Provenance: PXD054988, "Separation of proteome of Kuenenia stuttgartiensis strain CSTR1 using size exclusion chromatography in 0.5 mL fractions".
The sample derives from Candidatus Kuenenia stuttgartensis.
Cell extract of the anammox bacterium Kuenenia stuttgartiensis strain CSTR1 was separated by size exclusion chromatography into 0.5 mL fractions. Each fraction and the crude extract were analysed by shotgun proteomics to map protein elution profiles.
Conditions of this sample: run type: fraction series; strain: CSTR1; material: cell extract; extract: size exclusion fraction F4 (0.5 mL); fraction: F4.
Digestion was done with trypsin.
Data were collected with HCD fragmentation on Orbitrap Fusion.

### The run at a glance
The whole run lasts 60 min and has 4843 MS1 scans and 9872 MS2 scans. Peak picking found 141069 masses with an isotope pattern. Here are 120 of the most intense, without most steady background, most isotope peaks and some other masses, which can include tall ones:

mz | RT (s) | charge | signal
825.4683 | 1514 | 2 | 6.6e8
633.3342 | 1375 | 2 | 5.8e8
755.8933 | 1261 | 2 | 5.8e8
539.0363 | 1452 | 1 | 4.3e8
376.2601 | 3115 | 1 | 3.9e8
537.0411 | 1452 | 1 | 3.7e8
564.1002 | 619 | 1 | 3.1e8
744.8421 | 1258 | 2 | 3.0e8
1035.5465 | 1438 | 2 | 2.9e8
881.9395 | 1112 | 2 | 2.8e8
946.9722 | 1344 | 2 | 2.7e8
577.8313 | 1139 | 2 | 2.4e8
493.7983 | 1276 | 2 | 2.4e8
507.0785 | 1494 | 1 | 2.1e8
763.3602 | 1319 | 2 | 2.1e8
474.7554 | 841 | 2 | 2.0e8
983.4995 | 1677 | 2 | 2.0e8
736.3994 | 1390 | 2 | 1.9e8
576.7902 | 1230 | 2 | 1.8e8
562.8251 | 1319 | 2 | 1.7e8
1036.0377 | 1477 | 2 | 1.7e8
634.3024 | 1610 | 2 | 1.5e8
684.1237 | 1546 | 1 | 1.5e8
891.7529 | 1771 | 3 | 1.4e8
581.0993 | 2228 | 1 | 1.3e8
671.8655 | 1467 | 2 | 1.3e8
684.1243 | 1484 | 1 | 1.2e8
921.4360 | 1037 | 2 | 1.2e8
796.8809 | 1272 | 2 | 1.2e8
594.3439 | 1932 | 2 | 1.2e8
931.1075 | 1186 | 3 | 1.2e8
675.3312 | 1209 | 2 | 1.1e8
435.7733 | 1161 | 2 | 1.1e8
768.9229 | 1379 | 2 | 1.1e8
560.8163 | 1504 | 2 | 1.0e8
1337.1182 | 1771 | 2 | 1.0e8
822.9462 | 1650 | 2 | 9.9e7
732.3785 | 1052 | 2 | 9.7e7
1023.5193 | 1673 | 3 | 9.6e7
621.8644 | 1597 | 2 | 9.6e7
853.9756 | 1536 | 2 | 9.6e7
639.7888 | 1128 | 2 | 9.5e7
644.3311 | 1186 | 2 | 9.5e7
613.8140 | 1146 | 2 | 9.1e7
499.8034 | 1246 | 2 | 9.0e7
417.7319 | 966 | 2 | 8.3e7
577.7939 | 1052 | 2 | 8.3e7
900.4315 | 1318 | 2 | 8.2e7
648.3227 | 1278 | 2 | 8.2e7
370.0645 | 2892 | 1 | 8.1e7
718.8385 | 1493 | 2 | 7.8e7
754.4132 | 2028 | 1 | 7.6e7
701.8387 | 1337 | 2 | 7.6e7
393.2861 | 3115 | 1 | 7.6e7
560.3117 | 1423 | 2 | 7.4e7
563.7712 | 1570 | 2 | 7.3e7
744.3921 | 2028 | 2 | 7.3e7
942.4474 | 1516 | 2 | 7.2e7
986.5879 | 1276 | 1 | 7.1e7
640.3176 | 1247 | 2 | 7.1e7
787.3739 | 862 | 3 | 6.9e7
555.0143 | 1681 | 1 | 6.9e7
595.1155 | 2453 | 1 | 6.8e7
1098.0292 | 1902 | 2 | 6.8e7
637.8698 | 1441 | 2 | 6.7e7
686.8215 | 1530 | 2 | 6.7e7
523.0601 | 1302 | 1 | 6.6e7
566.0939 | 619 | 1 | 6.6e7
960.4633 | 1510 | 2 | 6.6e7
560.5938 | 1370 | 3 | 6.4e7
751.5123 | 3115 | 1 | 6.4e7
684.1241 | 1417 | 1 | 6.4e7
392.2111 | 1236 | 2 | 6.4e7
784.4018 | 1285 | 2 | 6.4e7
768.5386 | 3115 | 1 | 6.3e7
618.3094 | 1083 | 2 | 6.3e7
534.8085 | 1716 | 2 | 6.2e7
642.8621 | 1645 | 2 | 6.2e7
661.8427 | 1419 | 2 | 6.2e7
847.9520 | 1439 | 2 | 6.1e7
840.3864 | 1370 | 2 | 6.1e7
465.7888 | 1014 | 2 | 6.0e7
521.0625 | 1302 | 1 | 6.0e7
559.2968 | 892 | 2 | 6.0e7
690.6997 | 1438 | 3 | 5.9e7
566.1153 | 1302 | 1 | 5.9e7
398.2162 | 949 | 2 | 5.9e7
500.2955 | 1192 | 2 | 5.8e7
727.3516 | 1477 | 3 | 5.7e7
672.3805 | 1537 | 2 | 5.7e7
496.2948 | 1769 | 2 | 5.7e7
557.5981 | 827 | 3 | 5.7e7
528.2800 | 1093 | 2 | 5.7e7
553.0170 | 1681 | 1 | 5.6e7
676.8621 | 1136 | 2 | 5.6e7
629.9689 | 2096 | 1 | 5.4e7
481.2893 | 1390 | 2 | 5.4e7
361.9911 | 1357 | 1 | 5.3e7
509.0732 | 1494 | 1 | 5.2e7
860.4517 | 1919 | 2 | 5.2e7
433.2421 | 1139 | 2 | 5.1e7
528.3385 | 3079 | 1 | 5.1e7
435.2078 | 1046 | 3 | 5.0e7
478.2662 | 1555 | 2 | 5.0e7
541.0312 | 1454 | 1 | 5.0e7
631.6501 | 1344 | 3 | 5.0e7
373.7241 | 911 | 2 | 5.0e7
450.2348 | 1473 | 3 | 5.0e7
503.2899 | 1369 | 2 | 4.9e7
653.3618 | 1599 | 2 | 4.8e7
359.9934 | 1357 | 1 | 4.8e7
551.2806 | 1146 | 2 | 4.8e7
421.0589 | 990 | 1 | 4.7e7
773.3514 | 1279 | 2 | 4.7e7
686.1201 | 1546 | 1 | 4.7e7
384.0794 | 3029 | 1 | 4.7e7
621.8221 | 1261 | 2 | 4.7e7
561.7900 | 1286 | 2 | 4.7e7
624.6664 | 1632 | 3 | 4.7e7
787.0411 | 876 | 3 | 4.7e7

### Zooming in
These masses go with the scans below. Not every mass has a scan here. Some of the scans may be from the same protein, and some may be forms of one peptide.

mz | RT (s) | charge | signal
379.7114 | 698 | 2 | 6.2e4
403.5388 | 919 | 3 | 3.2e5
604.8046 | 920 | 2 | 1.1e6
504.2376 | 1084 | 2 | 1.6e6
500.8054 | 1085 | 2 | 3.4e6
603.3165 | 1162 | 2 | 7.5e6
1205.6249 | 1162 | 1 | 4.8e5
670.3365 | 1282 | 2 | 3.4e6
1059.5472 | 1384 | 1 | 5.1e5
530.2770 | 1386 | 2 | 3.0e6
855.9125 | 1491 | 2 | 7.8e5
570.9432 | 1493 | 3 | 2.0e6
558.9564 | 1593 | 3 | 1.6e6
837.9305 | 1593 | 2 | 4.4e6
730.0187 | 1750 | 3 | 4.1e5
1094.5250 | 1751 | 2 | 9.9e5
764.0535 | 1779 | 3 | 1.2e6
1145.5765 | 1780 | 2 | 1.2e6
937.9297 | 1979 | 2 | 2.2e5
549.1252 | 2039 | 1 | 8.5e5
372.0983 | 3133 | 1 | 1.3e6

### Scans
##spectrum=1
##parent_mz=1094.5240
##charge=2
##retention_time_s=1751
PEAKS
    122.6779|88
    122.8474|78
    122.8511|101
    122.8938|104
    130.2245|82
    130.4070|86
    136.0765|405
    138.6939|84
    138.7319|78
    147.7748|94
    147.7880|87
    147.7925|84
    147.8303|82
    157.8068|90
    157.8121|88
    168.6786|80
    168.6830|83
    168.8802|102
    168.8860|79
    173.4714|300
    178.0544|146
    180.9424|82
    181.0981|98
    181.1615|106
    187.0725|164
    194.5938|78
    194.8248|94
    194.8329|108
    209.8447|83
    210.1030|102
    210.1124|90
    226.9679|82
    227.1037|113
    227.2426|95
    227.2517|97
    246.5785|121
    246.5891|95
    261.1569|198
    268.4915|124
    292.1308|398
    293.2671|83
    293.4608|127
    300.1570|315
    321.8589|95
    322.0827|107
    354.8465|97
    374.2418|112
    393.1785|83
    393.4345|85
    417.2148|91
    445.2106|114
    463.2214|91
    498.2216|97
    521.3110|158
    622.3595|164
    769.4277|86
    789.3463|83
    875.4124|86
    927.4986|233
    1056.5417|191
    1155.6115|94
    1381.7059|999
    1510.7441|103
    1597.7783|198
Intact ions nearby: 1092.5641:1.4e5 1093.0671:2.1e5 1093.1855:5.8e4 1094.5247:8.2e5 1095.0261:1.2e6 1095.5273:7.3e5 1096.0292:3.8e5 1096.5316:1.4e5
Possible sequences:
1. EGIYQSEPEVEGTFTFINK, secure
From: histidine kinase (KsCSTR_14580, Q1Q1C9, Kuenenia stuttgartiensis)
Labelled peaks: 136.08 imm. Y | 187.07 b(2) | 227.10 internal-EP | 261.16 y(2) | 292.13 internal-YQ | 300.16 b(3) | 374.24 y(3) | 445.21 b(4)-H2O | 463.22 b(4) | 521.31 y(4) | 622.36 y(5) | 769.43 y(6) | 789.35 b(7)-H2O | 927.50 y(8) | 1056.54 y(9) | 1155.61 y(10) | 1381.71 y(12) | 1510.74 y(13) | 1597.78 y(14)

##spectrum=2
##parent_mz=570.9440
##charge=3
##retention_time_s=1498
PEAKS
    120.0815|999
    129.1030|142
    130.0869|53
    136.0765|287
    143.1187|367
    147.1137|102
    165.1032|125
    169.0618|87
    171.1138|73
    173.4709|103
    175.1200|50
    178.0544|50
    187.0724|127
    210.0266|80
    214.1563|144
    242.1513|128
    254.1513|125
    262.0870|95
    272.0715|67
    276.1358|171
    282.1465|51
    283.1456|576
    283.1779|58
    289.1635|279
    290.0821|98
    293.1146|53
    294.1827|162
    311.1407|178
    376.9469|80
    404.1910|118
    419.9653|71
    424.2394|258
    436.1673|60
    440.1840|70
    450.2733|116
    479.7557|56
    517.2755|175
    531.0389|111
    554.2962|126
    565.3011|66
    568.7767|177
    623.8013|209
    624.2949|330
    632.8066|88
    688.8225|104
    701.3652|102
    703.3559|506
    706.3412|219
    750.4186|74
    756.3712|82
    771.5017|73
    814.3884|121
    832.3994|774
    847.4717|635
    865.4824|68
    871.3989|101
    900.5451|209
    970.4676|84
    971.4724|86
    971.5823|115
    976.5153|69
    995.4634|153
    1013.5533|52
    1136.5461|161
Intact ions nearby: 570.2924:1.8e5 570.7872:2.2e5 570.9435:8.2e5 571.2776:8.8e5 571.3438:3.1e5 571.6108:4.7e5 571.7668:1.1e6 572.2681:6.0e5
Possible sequences:
1. EGIFQC(cam)EPGKDGVFK, secure
From: histidine kinase (KsCSTR_14580, Q1Q1C9, Kuenenia stuttgartiensis)
Labelled peaks: 120.08 imm. F | 129.10 y(1)-H2O | 130.09 y(1)-NH3 | 147.11 y(1) | 169.06 b(2)-H2O | 187.07 b(2) | 282.15 b(3)-H2O | 283.18 internal-PGK | 294.18 y(2) | 424.24 y(8)++ | 436.17 internal-FQC(cam) | 450.27 y(4) | 479.76 y(9)-H2O++ | 554.30 internal-PGKDGV | 565.30 y(5) | 568.78 y(10)++ | 623.80 y(11)-H2O++ | 624.29 y(11)-NH3++ | 632.81 y(11)++ | 706.34 y(12)++ | 750.42 y(7) | 847.47 y(8) | 976.52 y(9) | 1136.55 y(10)
Probable second peptide in the scan: FYEWIDNR, charge 2, m/z 571.77; its peaks: 175.12 y(1) | 289.16 y(2) | 311.14 b(2) | 404.19 y(3) | 440.18 b(3) | 517.28 y(4) | 703.36 y(5) | 832.40 y(6) | 995.46 y(7)

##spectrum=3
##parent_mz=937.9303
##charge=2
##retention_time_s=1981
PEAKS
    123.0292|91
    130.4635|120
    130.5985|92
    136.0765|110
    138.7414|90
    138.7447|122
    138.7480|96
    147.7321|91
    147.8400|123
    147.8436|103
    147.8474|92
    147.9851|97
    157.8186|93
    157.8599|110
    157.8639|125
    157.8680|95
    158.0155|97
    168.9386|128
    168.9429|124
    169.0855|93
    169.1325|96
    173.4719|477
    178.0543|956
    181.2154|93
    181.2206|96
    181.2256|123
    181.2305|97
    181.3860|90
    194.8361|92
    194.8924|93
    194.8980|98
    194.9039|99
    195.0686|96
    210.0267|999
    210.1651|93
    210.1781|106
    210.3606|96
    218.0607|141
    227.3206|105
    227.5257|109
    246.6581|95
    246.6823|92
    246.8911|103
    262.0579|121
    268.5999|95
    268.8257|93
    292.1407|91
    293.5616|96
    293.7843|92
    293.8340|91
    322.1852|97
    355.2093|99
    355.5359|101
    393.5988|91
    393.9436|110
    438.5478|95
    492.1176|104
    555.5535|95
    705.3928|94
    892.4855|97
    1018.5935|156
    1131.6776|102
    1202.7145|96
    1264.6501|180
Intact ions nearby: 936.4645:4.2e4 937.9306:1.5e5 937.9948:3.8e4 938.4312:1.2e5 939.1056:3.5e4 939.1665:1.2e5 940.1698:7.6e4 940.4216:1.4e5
Possible sequences:
1. GC(cam)YTEGDSLTAMLESLK, uncertain
From: Chaperone protein TorD (kustd1702, Q1PZD6, Kuenenia stuttgartiensis), if the peptide is right
Labelled peaks: 136.08 imm. Y | 218.06 b(2) | 892.49 y(8) | 1264.65 y(12)
Probable second peptide in the scan: ENAEQTALSLITTSIQR, charge 2, m/z 937.99; its peaks: 705.39 y(6) | 1018.59 y(9) | 1131.68 y(10) | 1202.71 y(11)

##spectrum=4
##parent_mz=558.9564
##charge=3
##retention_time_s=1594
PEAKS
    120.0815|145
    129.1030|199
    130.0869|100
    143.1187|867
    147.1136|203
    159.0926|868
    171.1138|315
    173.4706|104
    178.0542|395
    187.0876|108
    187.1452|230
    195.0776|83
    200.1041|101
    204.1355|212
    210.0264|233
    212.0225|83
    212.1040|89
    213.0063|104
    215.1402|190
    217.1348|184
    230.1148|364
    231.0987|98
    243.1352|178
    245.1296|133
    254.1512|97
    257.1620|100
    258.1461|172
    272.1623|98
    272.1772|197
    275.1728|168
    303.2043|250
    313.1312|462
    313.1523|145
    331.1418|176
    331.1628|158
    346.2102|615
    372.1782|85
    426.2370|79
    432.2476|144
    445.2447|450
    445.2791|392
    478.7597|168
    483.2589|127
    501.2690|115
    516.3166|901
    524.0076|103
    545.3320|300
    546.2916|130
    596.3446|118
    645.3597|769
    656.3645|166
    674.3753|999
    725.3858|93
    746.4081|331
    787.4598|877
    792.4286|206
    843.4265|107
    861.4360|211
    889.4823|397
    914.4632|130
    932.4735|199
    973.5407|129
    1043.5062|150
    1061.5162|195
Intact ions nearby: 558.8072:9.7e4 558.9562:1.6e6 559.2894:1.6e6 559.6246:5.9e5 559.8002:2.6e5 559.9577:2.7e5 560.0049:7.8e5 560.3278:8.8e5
Possible sequences:
1. GITQTIEADTEAVAQK, secure
From: SPFH domain / Band 7 family protein (KsCSTR_06140, Q1PZW5, Kuenenia stuttgartiensis)
Labelled peaks: 129.10 y(1)-H2O | 130.09 y(1)-NH3 | 143.12 a(2) | 147.11 y(1) | 171.11 b(2) | 254.15 b(3)-H2O | 257.16 y(2)-H2O | 258.15 y(2)-NH3 | 272.16 b(3) | 275.17 y(2) | 313.15 internal-TQT-H2O | 331.16 internal-TQT | 346.21 y(3) | 445.28 y(4) | 483.26 b(5)-H2O | 501.27 b(5) | 516.32 y(5) | 596.34 b(6)-H2O | 645.36 y(6) | 725.39 b(7)-H2O | 746.41 y(7) | 843.43 y(8)-H2O | 861.44 y(8) | 914.46 y(9)-H2O | 932.47 y(9) | 1043.51 y(10)-H2O | 1061.52 y(10)

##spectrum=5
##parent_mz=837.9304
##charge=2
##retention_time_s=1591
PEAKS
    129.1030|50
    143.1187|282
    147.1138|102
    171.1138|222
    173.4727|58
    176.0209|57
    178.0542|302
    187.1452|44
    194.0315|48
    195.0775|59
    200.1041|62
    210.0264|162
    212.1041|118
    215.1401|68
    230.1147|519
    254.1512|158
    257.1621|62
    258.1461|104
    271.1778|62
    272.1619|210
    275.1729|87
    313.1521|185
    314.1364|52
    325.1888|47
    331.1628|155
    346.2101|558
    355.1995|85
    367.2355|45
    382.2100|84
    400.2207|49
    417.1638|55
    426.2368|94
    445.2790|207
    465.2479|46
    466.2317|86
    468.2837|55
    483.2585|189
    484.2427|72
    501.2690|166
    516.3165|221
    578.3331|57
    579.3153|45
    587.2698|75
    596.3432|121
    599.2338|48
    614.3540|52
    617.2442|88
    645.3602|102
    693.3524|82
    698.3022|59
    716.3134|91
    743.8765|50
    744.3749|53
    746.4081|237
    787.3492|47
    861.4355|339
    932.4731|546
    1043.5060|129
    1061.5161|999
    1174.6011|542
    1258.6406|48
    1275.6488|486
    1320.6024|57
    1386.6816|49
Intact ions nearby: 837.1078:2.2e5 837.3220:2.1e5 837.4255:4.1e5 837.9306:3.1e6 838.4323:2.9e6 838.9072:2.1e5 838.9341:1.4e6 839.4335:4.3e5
The same neutral mass as scan 4, at another charge and at about the same time. Shared peaks include scan 4's y(3), y(4), y(5), y(6), y(7), y(8), y(9) and y(10).
Possible sequences:
1. GITQTIEADTEAVAQK, secure
From: SPFH domain / Band 7 family protein (KsCSTR_06140, Q1PZW5, Kuenenia stuttgartiensis)
Labelled peaks: 129.10 y(1)-H2O | 143.12 a(2) | 147.11 y(1) | 171.11 b(2) | 187.15 internal-IT-CO | 200.10 internal-AQ | 212.10 internal-TQ-H2O | 215.14 internal-IT | 230.11 internal-TQ | 254.15 b(3)-H2O | 257.16 y(2)-H2O | 258.15 y(2)-NH3 | 272.16 b(3) | 275.17 y(2) | 313.15 internal-TQT-H2O | 331.16 internal-TQT | 346.21 y(3) | 382.21 b(4)-H2O | 400.22 b(4) | 417.16 internal-EADT | 445.28 y(4) | 483.26 b(5)-H2O | 484.24 b(5)-NH3 | 501.27 b(5) | 516.32 y(5) | 596.34 b(6)-H2O | 614.35 b(6) | 645.36 y(6) | 693.35 y(13)-H2O++ | 743.88 y(14)-H2O++ | 744.37 y(14)-NH3++ | 746.41 y(7) | 861.44 y(8) | 932.47 y(9) | 1043.51 y(10)-H2O | 1061.52 y(10) | 1174.60 y(11) | 1275.65 y(12) | 1386.68 y(13)-NH3

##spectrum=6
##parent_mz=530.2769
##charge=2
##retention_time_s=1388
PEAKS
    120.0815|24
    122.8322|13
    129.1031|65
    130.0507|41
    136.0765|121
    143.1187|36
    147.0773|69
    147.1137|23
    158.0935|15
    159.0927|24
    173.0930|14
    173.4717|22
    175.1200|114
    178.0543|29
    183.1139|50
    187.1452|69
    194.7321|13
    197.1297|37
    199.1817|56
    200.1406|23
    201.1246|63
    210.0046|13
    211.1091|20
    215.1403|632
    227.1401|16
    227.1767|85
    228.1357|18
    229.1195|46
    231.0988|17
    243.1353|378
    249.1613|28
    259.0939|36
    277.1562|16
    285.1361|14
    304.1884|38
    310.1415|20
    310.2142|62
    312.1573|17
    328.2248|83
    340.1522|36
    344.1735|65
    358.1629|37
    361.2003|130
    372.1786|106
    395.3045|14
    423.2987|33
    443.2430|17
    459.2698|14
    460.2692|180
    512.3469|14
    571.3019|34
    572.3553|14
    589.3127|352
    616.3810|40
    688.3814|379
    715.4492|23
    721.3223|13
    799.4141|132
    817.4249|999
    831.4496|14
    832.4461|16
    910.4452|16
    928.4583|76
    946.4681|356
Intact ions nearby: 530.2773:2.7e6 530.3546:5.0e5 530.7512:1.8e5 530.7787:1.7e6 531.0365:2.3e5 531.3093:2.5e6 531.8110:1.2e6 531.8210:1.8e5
Possible sequences:
1. LEEVEVWR, secure
From: histidine kinase (KsCSTR_14580, Q1Q1C9, Kuenenia stuttgartiensis)
Labelled peaks: 158.09 y(1)-NH3 | 159.09 imm. W | 175.12 y(1) | 201.12 internal-EV-CO | 211.11 internal-EV-H2O | 215.14 a(2) | 229.12 internal-EV | 231.10 internal-EE-CO | 243.14 b(2) | 259.09 internal-EE | 340.15 internal-EEV-H2O | 344.17 y(2)-NH3 | 358.16 internal-EEV | 361.20 y(2) | 372.18 b(3) | 443.24 y(3)-NH3 | 460.27 y(3) | 571.30 y(4)-H2O | 589.31 y(4) | 688.38 y(5) | 799.41 y(6)-H2O | 817.42 y(6) | 928.46 y(7)-H2O | 946.47 y(7)

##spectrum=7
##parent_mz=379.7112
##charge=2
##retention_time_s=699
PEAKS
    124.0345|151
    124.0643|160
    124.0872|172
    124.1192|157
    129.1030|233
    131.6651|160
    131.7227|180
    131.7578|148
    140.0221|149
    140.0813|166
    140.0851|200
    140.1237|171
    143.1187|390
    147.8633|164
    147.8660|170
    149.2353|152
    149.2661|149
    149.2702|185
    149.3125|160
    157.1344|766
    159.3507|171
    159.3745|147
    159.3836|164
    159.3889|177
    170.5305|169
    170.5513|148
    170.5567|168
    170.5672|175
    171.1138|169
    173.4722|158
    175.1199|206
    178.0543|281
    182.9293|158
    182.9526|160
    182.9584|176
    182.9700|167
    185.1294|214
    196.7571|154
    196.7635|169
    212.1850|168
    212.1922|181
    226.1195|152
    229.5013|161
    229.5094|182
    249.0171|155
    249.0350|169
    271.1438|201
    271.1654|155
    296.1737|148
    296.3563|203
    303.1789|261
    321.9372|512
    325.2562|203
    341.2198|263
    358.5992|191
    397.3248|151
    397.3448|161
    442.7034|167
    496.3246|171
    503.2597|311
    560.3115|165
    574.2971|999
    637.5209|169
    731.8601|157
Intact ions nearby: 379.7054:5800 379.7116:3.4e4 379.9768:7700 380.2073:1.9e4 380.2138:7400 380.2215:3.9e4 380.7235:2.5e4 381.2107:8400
Possible sequences:
1. ALAAEQR, favoured
From: SPFH domain / Band 7 family protein (KsCSTR_06140, Q1PZW5, Kuenenia stuttgartiensis), if the peptide is right
Labelled peaks: 157.13 a(2) | 175.12 y(1) | 185.13 b(2) | 303.18 y(2) | 503.26 y(4) | 574.30 y(5)

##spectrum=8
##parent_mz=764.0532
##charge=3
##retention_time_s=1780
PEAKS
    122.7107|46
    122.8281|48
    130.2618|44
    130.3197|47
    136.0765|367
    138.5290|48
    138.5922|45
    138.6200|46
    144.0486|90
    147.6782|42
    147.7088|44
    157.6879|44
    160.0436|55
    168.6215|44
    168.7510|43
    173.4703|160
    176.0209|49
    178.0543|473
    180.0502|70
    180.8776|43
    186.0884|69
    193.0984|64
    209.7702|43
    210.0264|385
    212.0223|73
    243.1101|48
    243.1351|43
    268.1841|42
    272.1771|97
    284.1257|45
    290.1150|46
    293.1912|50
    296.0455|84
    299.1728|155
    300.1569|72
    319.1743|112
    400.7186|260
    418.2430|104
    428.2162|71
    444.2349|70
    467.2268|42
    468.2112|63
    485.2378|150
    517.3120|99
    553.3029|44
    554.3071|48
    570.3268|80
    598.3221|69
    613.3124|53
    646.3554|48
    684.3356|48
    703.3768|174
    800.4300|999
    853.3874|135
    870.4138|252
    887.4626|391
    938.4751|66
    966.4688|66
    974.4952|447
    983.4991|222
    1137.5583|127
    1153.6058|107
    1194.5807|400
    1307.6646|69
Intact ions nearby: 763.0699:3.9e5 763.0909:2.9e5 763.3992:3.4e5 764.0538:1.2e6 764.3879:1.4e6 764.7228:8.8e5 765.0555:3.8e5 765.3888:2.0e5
Possible sequences:
1. WINQAGAEILGYSSPGEVVGSR, secure
From: histidine kinase (KsCSTR_14580, Q1Q1C9, Kuenenia stuttgartiensis)
Labelled peaks: 136.08 imm. Y | 243.11 internal-NQ | 243.14 internal-EI | 272.18 a(2) | 284.13 internal-PGE | 319.17 y(3) | 400.72 y(8)++ | 418.24 y(4) | 444.23 y(9)++ | 517.31 y(5) | 613.31 b(5) | 646.36 y(6) | 703.38 y(7) | 800.43 y(8) | 853.39 b(8)-NH3 | 870.41 b(8) | 887.46 y(9) | 966.47 b(9)-NH3 | 974.50 y(10) | 983.50 b(9) | 1137.56 y(11) | 1153.61 b(11) | 1194.58 y(12) | 1307.66 y(13)

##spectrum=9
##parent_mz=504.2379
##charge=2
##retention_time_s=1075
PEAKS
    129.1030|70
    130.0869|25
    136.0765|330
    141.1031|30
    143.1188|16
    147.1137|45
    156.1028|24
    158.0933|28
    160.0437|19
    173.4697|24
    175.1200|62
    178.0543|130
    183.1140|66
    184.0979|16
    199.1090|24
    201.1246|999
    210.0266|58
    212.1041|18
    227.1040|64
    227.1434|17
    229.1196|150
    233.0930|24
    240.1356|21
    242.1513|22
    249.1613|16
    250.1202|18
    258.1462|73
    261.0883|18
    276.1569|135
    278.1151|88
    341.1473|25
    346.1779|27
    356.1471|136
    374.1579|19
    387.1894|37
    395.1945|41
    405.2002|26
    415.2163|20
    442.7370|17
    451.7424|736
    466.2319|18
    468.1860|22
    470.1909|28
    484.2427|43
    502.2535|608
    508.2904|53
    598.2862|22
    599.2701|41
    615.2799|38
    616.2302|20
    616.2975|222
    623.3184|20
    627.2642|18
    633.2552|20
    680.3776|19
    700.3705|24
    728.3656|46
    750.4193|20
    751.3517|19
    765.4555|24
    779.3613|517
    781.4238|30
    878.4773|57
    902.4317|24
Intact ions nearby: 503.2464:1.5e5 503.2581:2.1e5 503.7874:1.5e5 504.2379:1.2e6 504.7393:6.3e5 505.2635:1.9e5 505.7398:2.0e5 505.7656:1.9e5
Possible sequences:
1. DLYNPEEK, secure
From: SPFH domain / Band 7 family protein (KsCSTR_06140, Q1PZW5, Kuenenia stuttgartiensis)
Labelled peaks: 129.10 y(1)-H2O | 130.09 y(1)-NH3 | 136.08 imm. Y | 147.11 y(1) | 199.11 internal-PE-CO | 201.12 a(2) | 212.10 internal-NP | 227.10 internal-PE | 229.12 b(2) | 250.12 internal-YN-CO | 258.15 y(2)-H2O | 276.16 y(2) | 278.12 internal-YN | 341.15 internal-NPE | 356.15 internal-PEE | 387.19 y(3)-H2O | 405.20 y(3) | 470.19 internal-NPEE | 484.24 y(4)-H2O | 502.25 y(4) | 598.29 y(5)-H2O | 599.27 y(5)-NH3 | 616.30 y(5) | 779.36 y(6)

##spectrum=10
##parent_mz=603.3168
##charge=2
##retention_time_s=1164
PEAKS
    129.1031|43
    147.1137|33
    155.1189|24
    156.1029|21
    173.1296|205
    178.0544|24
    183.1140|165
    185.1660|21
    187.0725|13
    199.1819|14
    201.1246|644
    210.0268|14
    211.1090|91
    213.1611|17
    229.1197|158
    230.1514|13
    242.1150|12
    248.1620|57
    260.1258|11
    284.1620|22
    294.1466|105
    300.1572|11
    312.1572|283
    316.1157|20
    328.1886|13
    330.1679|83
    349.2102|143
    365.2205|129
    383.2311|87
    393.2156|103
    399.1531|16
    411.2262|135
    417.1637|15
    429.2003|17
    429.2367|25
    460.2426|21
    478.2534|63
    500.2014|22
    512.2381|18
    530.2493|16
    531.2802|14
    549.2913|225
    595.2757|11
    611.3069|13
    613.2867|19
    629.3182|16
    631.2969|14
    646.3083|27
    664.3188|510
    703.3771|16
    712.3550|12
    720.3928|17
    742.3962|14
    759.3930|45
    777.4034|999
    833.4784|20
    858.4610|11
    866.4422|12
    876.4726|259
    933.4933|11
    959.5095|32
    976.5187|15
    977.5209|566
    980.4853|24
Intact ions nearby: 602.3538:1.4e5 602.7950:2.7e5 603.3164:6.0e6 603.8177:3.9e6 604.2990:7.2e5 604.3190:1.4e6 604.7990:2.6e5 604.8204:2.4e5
Possible sequences:
1. EVTVLDAETTK, secure
From: SPFH domain / Band 7 family protein (KsCSTR_06140, Q1PZW5, Kuenenia stuttgartiensis)
Labelled peaks: 129.10 y(1)-H2O | 147.11 y(1) | 185.17 internal-VL-CO | 187.07 internal-DA | 201.12 a(2) | 211.11 b(2)-H2O | 213.16 internal-VL | 229.12 b(2) | 230.15 y(2)-H2O | 248.16 y(2) | 300.16 internal-LDA | 312.16 b(3)-H2O | 316.12 internal-DAE | 328.19 internal-VLD | 330.17 b(3) | 349.21 y(3) | 411.23 b(4)-H2O | 417.16 internal-DAET | 429.20 internal-LDAE | 429.24 b(4) | 460.24 y(4)-H2O | 478.25 y(4) | 531.28 y(5)-H2O | 549.29 y(5) | 646.31 y(6)-H2O | 664.32 y(6) | 759.39 y(7)-H2O | 777.40 y(7) | 858.46 y(8)-H2O | 876.47 y(8) | 959.51 y(9)-H2O | 977.52 y(9)

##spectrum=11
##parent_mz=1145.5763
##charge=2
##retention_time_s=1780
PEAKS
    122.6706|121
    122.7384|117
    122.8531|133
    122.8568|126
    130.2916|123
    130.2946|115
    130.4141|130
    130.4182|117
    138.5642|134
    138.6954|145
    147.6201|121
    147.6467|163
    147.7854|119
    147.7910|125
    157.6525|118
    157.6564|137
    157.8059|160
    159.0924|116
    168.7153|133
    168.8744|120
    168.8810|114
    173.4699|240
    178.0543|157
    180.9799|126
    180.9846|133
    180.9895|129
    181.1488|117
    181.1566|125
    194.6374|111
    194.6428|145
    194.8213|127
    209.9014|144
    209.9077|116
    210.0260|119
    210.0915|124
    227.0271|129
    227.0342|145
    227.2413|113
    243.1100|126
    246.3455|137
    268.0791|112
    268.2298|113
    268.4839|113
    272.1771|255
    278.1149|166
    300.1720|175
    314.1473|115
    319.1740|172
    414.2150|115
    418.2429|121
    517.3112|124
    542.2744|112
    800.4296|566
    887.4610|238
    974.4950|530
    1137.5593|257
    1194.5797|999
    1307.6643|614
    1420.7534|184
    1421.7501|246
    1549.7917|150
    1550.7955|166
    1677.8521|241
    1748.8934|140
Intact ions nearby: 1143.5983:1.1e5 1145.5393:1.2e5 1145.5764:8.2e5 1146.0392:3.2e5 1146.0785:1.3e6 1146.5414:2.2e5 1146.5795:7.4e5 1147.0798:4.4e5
The same neutral mass as scan 8, at another charge and at about the same time. Shared peaks include scan 8's y(4), y(5), y(8), y(9), y(10), y(11), y(12) and y(13).
Possible sequences:
1. WINQAGAEILGYSSPGEVVGSR, secure
From: histidine kinase (KsCSTR_14580, Q1Q1C9, Kuenenia stuttgartiensis)
Labelled peaks: 159.09 imm. W | 243.11 internal-NQ | 272.18 a(2) | 300.17 b(2) | 314.15 internal-NQA | 319.17 y(3) | 414.22 b(3) | 418.24 y(4) | 517.31 y(5) | 542.27 b(4) | 800.43 y(8) | 887.46 y(9) | 974.50 y(10) | 1137.56 y(11) | 1194.58 y(12) | 1307.66 y(13) | 1420.75 y(14) | 1421.75 y(14) isotope | 1549.79 y(15) | 1550.80 y(15) isotope | 1677.85 y(17) | 1748.89 y(18)

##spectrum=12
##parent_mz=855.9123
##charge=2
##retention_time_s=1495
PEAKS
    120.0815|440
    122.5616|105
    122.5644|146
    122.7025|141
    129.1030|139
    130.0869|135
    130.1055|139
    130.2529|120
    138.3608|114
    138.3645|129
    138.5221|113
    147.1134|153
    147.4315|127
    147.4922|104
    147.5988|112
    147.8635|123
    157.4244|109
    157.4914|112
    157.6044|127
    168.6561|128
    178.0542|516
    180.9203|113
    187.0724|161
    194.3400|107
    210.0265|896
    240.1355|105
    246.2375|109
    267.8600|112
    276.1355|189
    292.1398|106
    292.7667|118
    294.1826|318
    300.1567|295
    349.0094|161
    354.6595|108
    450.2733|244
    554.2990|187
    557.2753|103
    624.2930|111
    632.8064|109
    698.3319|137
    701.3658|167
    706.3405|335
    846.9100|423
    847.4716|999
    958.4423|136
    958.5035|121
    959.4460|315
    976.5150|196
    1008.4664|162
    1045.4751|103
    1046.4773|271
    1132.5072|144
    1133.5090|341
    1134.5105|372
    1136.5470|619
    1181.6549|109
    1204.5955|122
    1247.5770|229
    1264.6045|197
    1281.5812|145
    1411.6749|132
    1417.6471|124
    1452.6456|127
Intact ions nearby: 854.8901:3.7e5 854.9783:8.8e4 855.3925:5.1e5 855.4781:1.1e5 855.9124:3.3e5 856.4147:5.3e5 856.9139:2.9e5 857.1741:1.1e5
Same neutral mass as scan 2, in a different charge state and at about the same time. The peaks in common include scan 2's y(1), y(2), y(4), y(8), y(9), y(10), y(11)++ and y(12)++.
Possible sequences:
1. EGIFQC(cam)EPGKDGVFK, secure
From: histidine kinase (KsCSTR_14580, Q1Q1C9, Kuenenia stuttgartiensis)
Labelled peaks: 120.08 imm. F | 129.10 y(1)-H2O | 130.09 y(1)-NH3 | 147.11 y(1) | 187.07 b(2) | 276.14 internal-FQ | 294.18 y(2) | 300.16 b(3) | 450.27 y(4) | 554.30 internal-PGKDGV | 557.28 b(5)-H2O | 624.29 y(11)-NH3++ | 632.81 y(11)++ | 706.34 y(12)++ | 846.91 precursor-H2O++ | 847.47 y(8) | 958.50 y(9)-H2O | 976.52 y(9) | 1136.55 y(10) | 1247.58 y(11)-NH3 | 1264.60 y(11) | 1411.67 y(12) | 1417.65 b(13)

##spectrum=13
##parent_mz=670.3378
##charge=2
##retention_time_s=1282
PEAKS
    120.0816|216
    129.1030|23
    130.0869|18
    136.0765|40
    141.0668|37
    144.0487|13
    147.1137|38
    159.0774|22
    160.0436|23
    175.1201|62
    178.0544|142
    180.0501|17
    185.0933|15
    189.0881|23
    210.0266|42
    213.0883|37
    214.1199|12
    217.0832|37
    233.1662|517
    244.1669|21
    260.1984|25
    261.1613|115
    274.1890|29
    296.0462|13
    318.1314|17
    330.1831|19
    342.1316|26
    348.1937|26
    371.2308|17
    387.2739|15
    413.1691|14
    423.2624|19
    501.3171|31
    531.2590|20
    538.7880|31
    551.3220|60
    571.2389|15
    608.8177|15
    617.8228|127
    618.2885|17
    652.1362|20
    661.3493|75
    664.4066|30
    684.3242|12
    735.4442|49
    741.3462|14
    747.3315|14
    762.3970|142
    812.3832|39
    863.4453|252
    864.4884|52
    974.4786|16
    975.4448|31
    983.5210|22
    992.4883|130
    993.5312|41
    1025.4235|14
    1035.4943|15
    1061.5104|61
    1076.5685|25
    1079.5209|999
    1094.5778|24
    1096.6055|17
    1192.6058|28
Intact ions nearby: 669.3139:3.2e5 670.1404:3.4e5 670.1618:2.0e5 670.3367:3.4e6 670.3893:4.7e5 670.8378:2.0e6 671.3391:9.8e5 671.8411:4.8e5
Possible sequences:
1. FISETTC(cam)NLVR, secure
From: histidine kinase (KsCSTR_14580, Q1Q1C9, Kuenenia stuttgartiensis)
Labelled peaks: 120.08 imm. F | 175.12 y(1) | 189.09 internal-SE-CO | 217.08 internal-SE | 233.17 a(2) | 261.16 b(2) | 274.19 y(2) | 318.13 internal-SET | 330.18 b(3)-H2O | 348.19 b(3) | 387.27 y(3) | 501.32 y(4) | 531.26 y(9)-H2O++ | 661.35 y(5) | 762.40 y(6) | 863.45 y(7) | 974.48 y(8)-H2O | 992.49 y(8) | 1061.51 y(9)-H2O | 1079.52 y(9) | 1192.61 y(10)

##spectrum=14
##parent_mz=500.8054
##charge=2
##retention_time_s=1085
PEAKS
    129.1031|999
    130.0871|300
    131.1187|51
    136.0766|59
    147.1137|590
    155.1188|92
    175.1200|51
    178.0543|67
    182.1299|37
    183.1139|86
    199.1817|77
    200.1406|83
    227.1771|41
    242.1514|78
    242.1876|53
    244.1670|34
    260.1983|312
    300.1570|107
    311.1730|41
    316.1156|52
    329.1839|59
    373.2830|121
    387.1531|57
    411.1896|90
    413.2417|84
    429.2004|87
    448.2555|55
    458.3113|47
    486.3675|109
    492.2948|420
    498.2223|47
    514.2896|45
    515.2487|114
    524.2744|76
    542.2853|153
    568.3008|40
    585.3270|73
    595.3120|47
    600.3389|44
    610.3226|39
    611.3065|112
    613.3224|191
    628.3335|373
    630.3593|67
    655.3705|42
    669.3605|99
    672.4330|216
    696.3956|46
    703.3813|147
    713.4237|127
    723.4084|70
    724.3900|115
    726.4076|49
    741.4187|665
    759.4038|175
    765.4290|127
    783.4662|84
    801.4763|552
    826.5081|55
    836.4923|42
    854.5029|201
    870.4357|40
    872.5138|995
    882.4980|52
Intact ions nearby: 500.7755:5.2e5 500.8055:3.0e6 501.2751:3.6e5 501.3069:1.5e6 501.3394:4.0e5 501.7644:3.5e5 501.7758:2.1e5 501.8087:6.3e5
Possible sequences:
1. KAEGELLIK, secure
From: SPFH domain / Band 7 family protein (KsCSTR_06140, Q1PZW5, Kuenenia stuttgartiensis)
Labelled peaks: 129.10 y(1)-H2O | 130.09 y(1)-NH3 | 147.11 y(1) | 182.13 b(2)-H2O | 183.11 b(2)-NH3 | 199.18 internal-LL-CO | 200.14 b(2) | 227.18 internal-LL | 242.19 y(2)-H2O | 260.20 y(2) | 300.16 internal-GEL | 311.17 b(3)-H2O | 316.12 internal-EGE | 329.18 b(3) | 373.28 y(3) | 387.15 internal-AEGE | 413.24 internal-GELL | 429.20 internal-EGEL | 486.37 y(4) | 492.29 precursor-NH3++ | 498.22 b(5)-NH3 | 515.25 b(5) | 600.34 a(6) | 610.32 b(6)-H2O | 611.31 b(6)-NH3 | 628.33 b(6) | 672.43 y(6) | 713.42 a(7) | 723.41 b(7)-H2O | 724.39 b(7)-NH3 | 741.42 b(7) | 783.47 y(7)-H2O | 801.48 y(7) | 826.51 a(8) | 836.49 b(8)-H2O | 854.50 b(8) | 872.51 y(8)

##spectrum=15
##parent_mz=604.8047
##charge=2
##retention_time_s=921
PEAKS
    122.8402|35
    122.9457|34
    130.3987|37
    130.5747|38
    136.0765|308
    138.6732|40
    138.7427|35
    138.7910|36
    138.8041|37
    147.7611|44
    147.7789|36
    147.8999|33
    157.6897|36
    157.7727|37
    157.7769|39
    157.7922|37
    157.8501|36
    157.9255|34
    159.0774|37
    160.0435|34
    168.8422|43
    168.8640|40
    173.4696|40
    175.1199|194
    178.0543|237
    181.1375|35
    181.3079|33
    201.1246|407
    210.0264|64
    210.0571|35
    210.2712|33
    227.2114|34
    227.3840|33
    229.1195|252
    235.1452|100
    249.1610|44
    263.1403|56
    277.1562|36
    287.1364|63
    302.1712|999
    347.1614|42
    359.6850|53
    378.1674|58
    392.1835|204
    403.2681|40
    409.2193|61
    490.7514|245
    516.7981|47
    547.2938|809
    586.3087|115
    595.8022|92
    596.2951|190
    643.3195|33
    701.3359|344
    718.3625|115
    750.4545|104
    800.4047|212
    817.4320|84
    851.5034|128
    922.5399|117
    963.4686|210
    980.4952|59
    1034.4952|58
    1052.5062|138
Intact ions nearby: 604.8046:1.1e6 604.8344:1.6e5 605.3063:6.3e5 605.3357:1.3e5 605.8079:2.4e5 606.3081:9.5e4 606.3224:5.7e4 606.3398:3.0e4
Possible sequences:
1. DIYVDSANRR, secure
From: histidine kinase (KsCSTR_14580, Q1Q1C9, Kuenenia stuttgartiensis)
Labelled peaks: 136.08 imm. Y | 159.08 internal-SA | 175.12 y(1) | 201.12 a(2) | 229.12 b(2) | 235.15 internal-YV-CO | 249.16 internal-IY-CO | 263.14 internal-YV | 277.16 internal-IY | 302.17 y(5)++ | 359.69 y(6)++ | 378.17 internal-YVD | 392.18 b(3) | 409.22 y(7)++ | 490.75 y(8)++ | 547.29 y(9)++ | 586.31 y(5)-NH3 | 595.80 precursor-H2O++ | 596.30 precursor-NH3++ | 701.34 y(6)-NH3 | 718.36 y(6) | 800.40 y(7)-NH3 | 817.43 y(7) | 963.47 y(8)-NH3 | 980.50 y(8) | 1034.50 b(9)

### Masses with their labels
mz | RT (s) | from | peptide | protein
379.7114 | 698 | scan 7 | ALAAEQR (uncertain) | SPFH domain / Band 7 family protein (Q1PZW5), if the peptide is right
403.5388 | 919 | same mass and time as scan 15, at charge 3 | DIYVDSANRR | histidine kinase (Q1Q1C9)
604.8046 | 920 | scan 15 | DIYVDSANRR | histidine kinase (Q1Q1C9)
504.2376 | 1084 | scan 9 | DLYNPEEK | SPFH domain / Band 7 family protein (Q1PZW5)
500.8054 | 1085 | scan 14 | KAEGELLIK | SPFH domain / Band 7 family protein (Q1PZW5)
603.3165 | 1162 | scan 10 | EVTVLDAETTK | SPFH domain / Band 7 family protein (Q1PZW5)
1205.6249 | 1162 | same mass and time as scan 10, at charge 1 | EVTVLDAETTK | SPFH domain / Band 7 family protein (Q1PZW5)
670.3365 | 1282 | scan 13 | FISETTC(cam)NLVR | histidine kinase (Q1Q1C9)
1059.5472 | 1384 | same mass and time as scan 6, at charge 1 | LEEVEVWR | histidine kinase (Q1Q1C9)
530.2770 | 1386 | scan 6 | LEEVEVWR | histidine kinase (Q1Q1C9)
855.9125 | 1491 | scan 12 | EGIFQC(cam)EPGKDGVFK | histidine kinase (Q1Q1C9)
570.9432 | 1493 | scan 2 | EGIFQC(cam)EPGKDGVFK | histidine kinase (Q1Q1C9)
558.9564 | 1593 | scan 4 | GITQTIEADTEAVAQK | SPFH domain / Band 7 family protein (Q1PZW5)
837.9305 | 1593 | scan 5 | GITQTIEADTEAVAQK | SPFH domain / Band 7 family protein (Q1PZW5)
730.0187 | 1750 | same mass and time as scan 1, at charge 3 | EGIYQSEPEVEGTFTFINK | histidine kinase (Q1Q1C9)
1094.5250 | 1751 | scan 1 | EGIYQSEPEVEGTFTFINK | histidine kinase (Q1Q1C9)
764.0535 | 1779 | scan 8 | WINQAGAEILGYSSPGEVVGSR | histidine kinase (Q1Q1C9)
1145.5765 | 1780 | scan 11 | WINQAGAEILGYSSPGEVVGSR | histidine kinase (Q1Q1C9)
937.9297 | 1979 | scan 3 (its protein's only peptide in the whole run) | GC(cam)YTEGDSLTAMLESLK (uncertain) | Chaperone protein TorD (Q1PZD6), if the peptide is right (rests on one peptide)
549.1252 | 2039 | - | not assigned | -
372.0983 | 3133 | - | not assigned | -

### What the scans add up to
- Scans 1, 2, 6, 8, 11, 12, 13 and 15: 6 peptides of histidine kinase (KsCSTR_14580, Q1Q1C9, Kuenenia stuttgartiensis). These scans cover residues 17-35, 56-65, 144-180, 198-205 and 219-229 of its 248 residues.
- Scans 4, 5, 9, 10 and 14: 4 peptides of SPFH domain / Band 7 family protein (KsCSTR_06140, Q1PZW5, Kuenenia stuttgartiensis). These scans cover residues 159-166, 230-245, 253-263 and 291-299 of its 411 residues. Scan 7 may belong here too.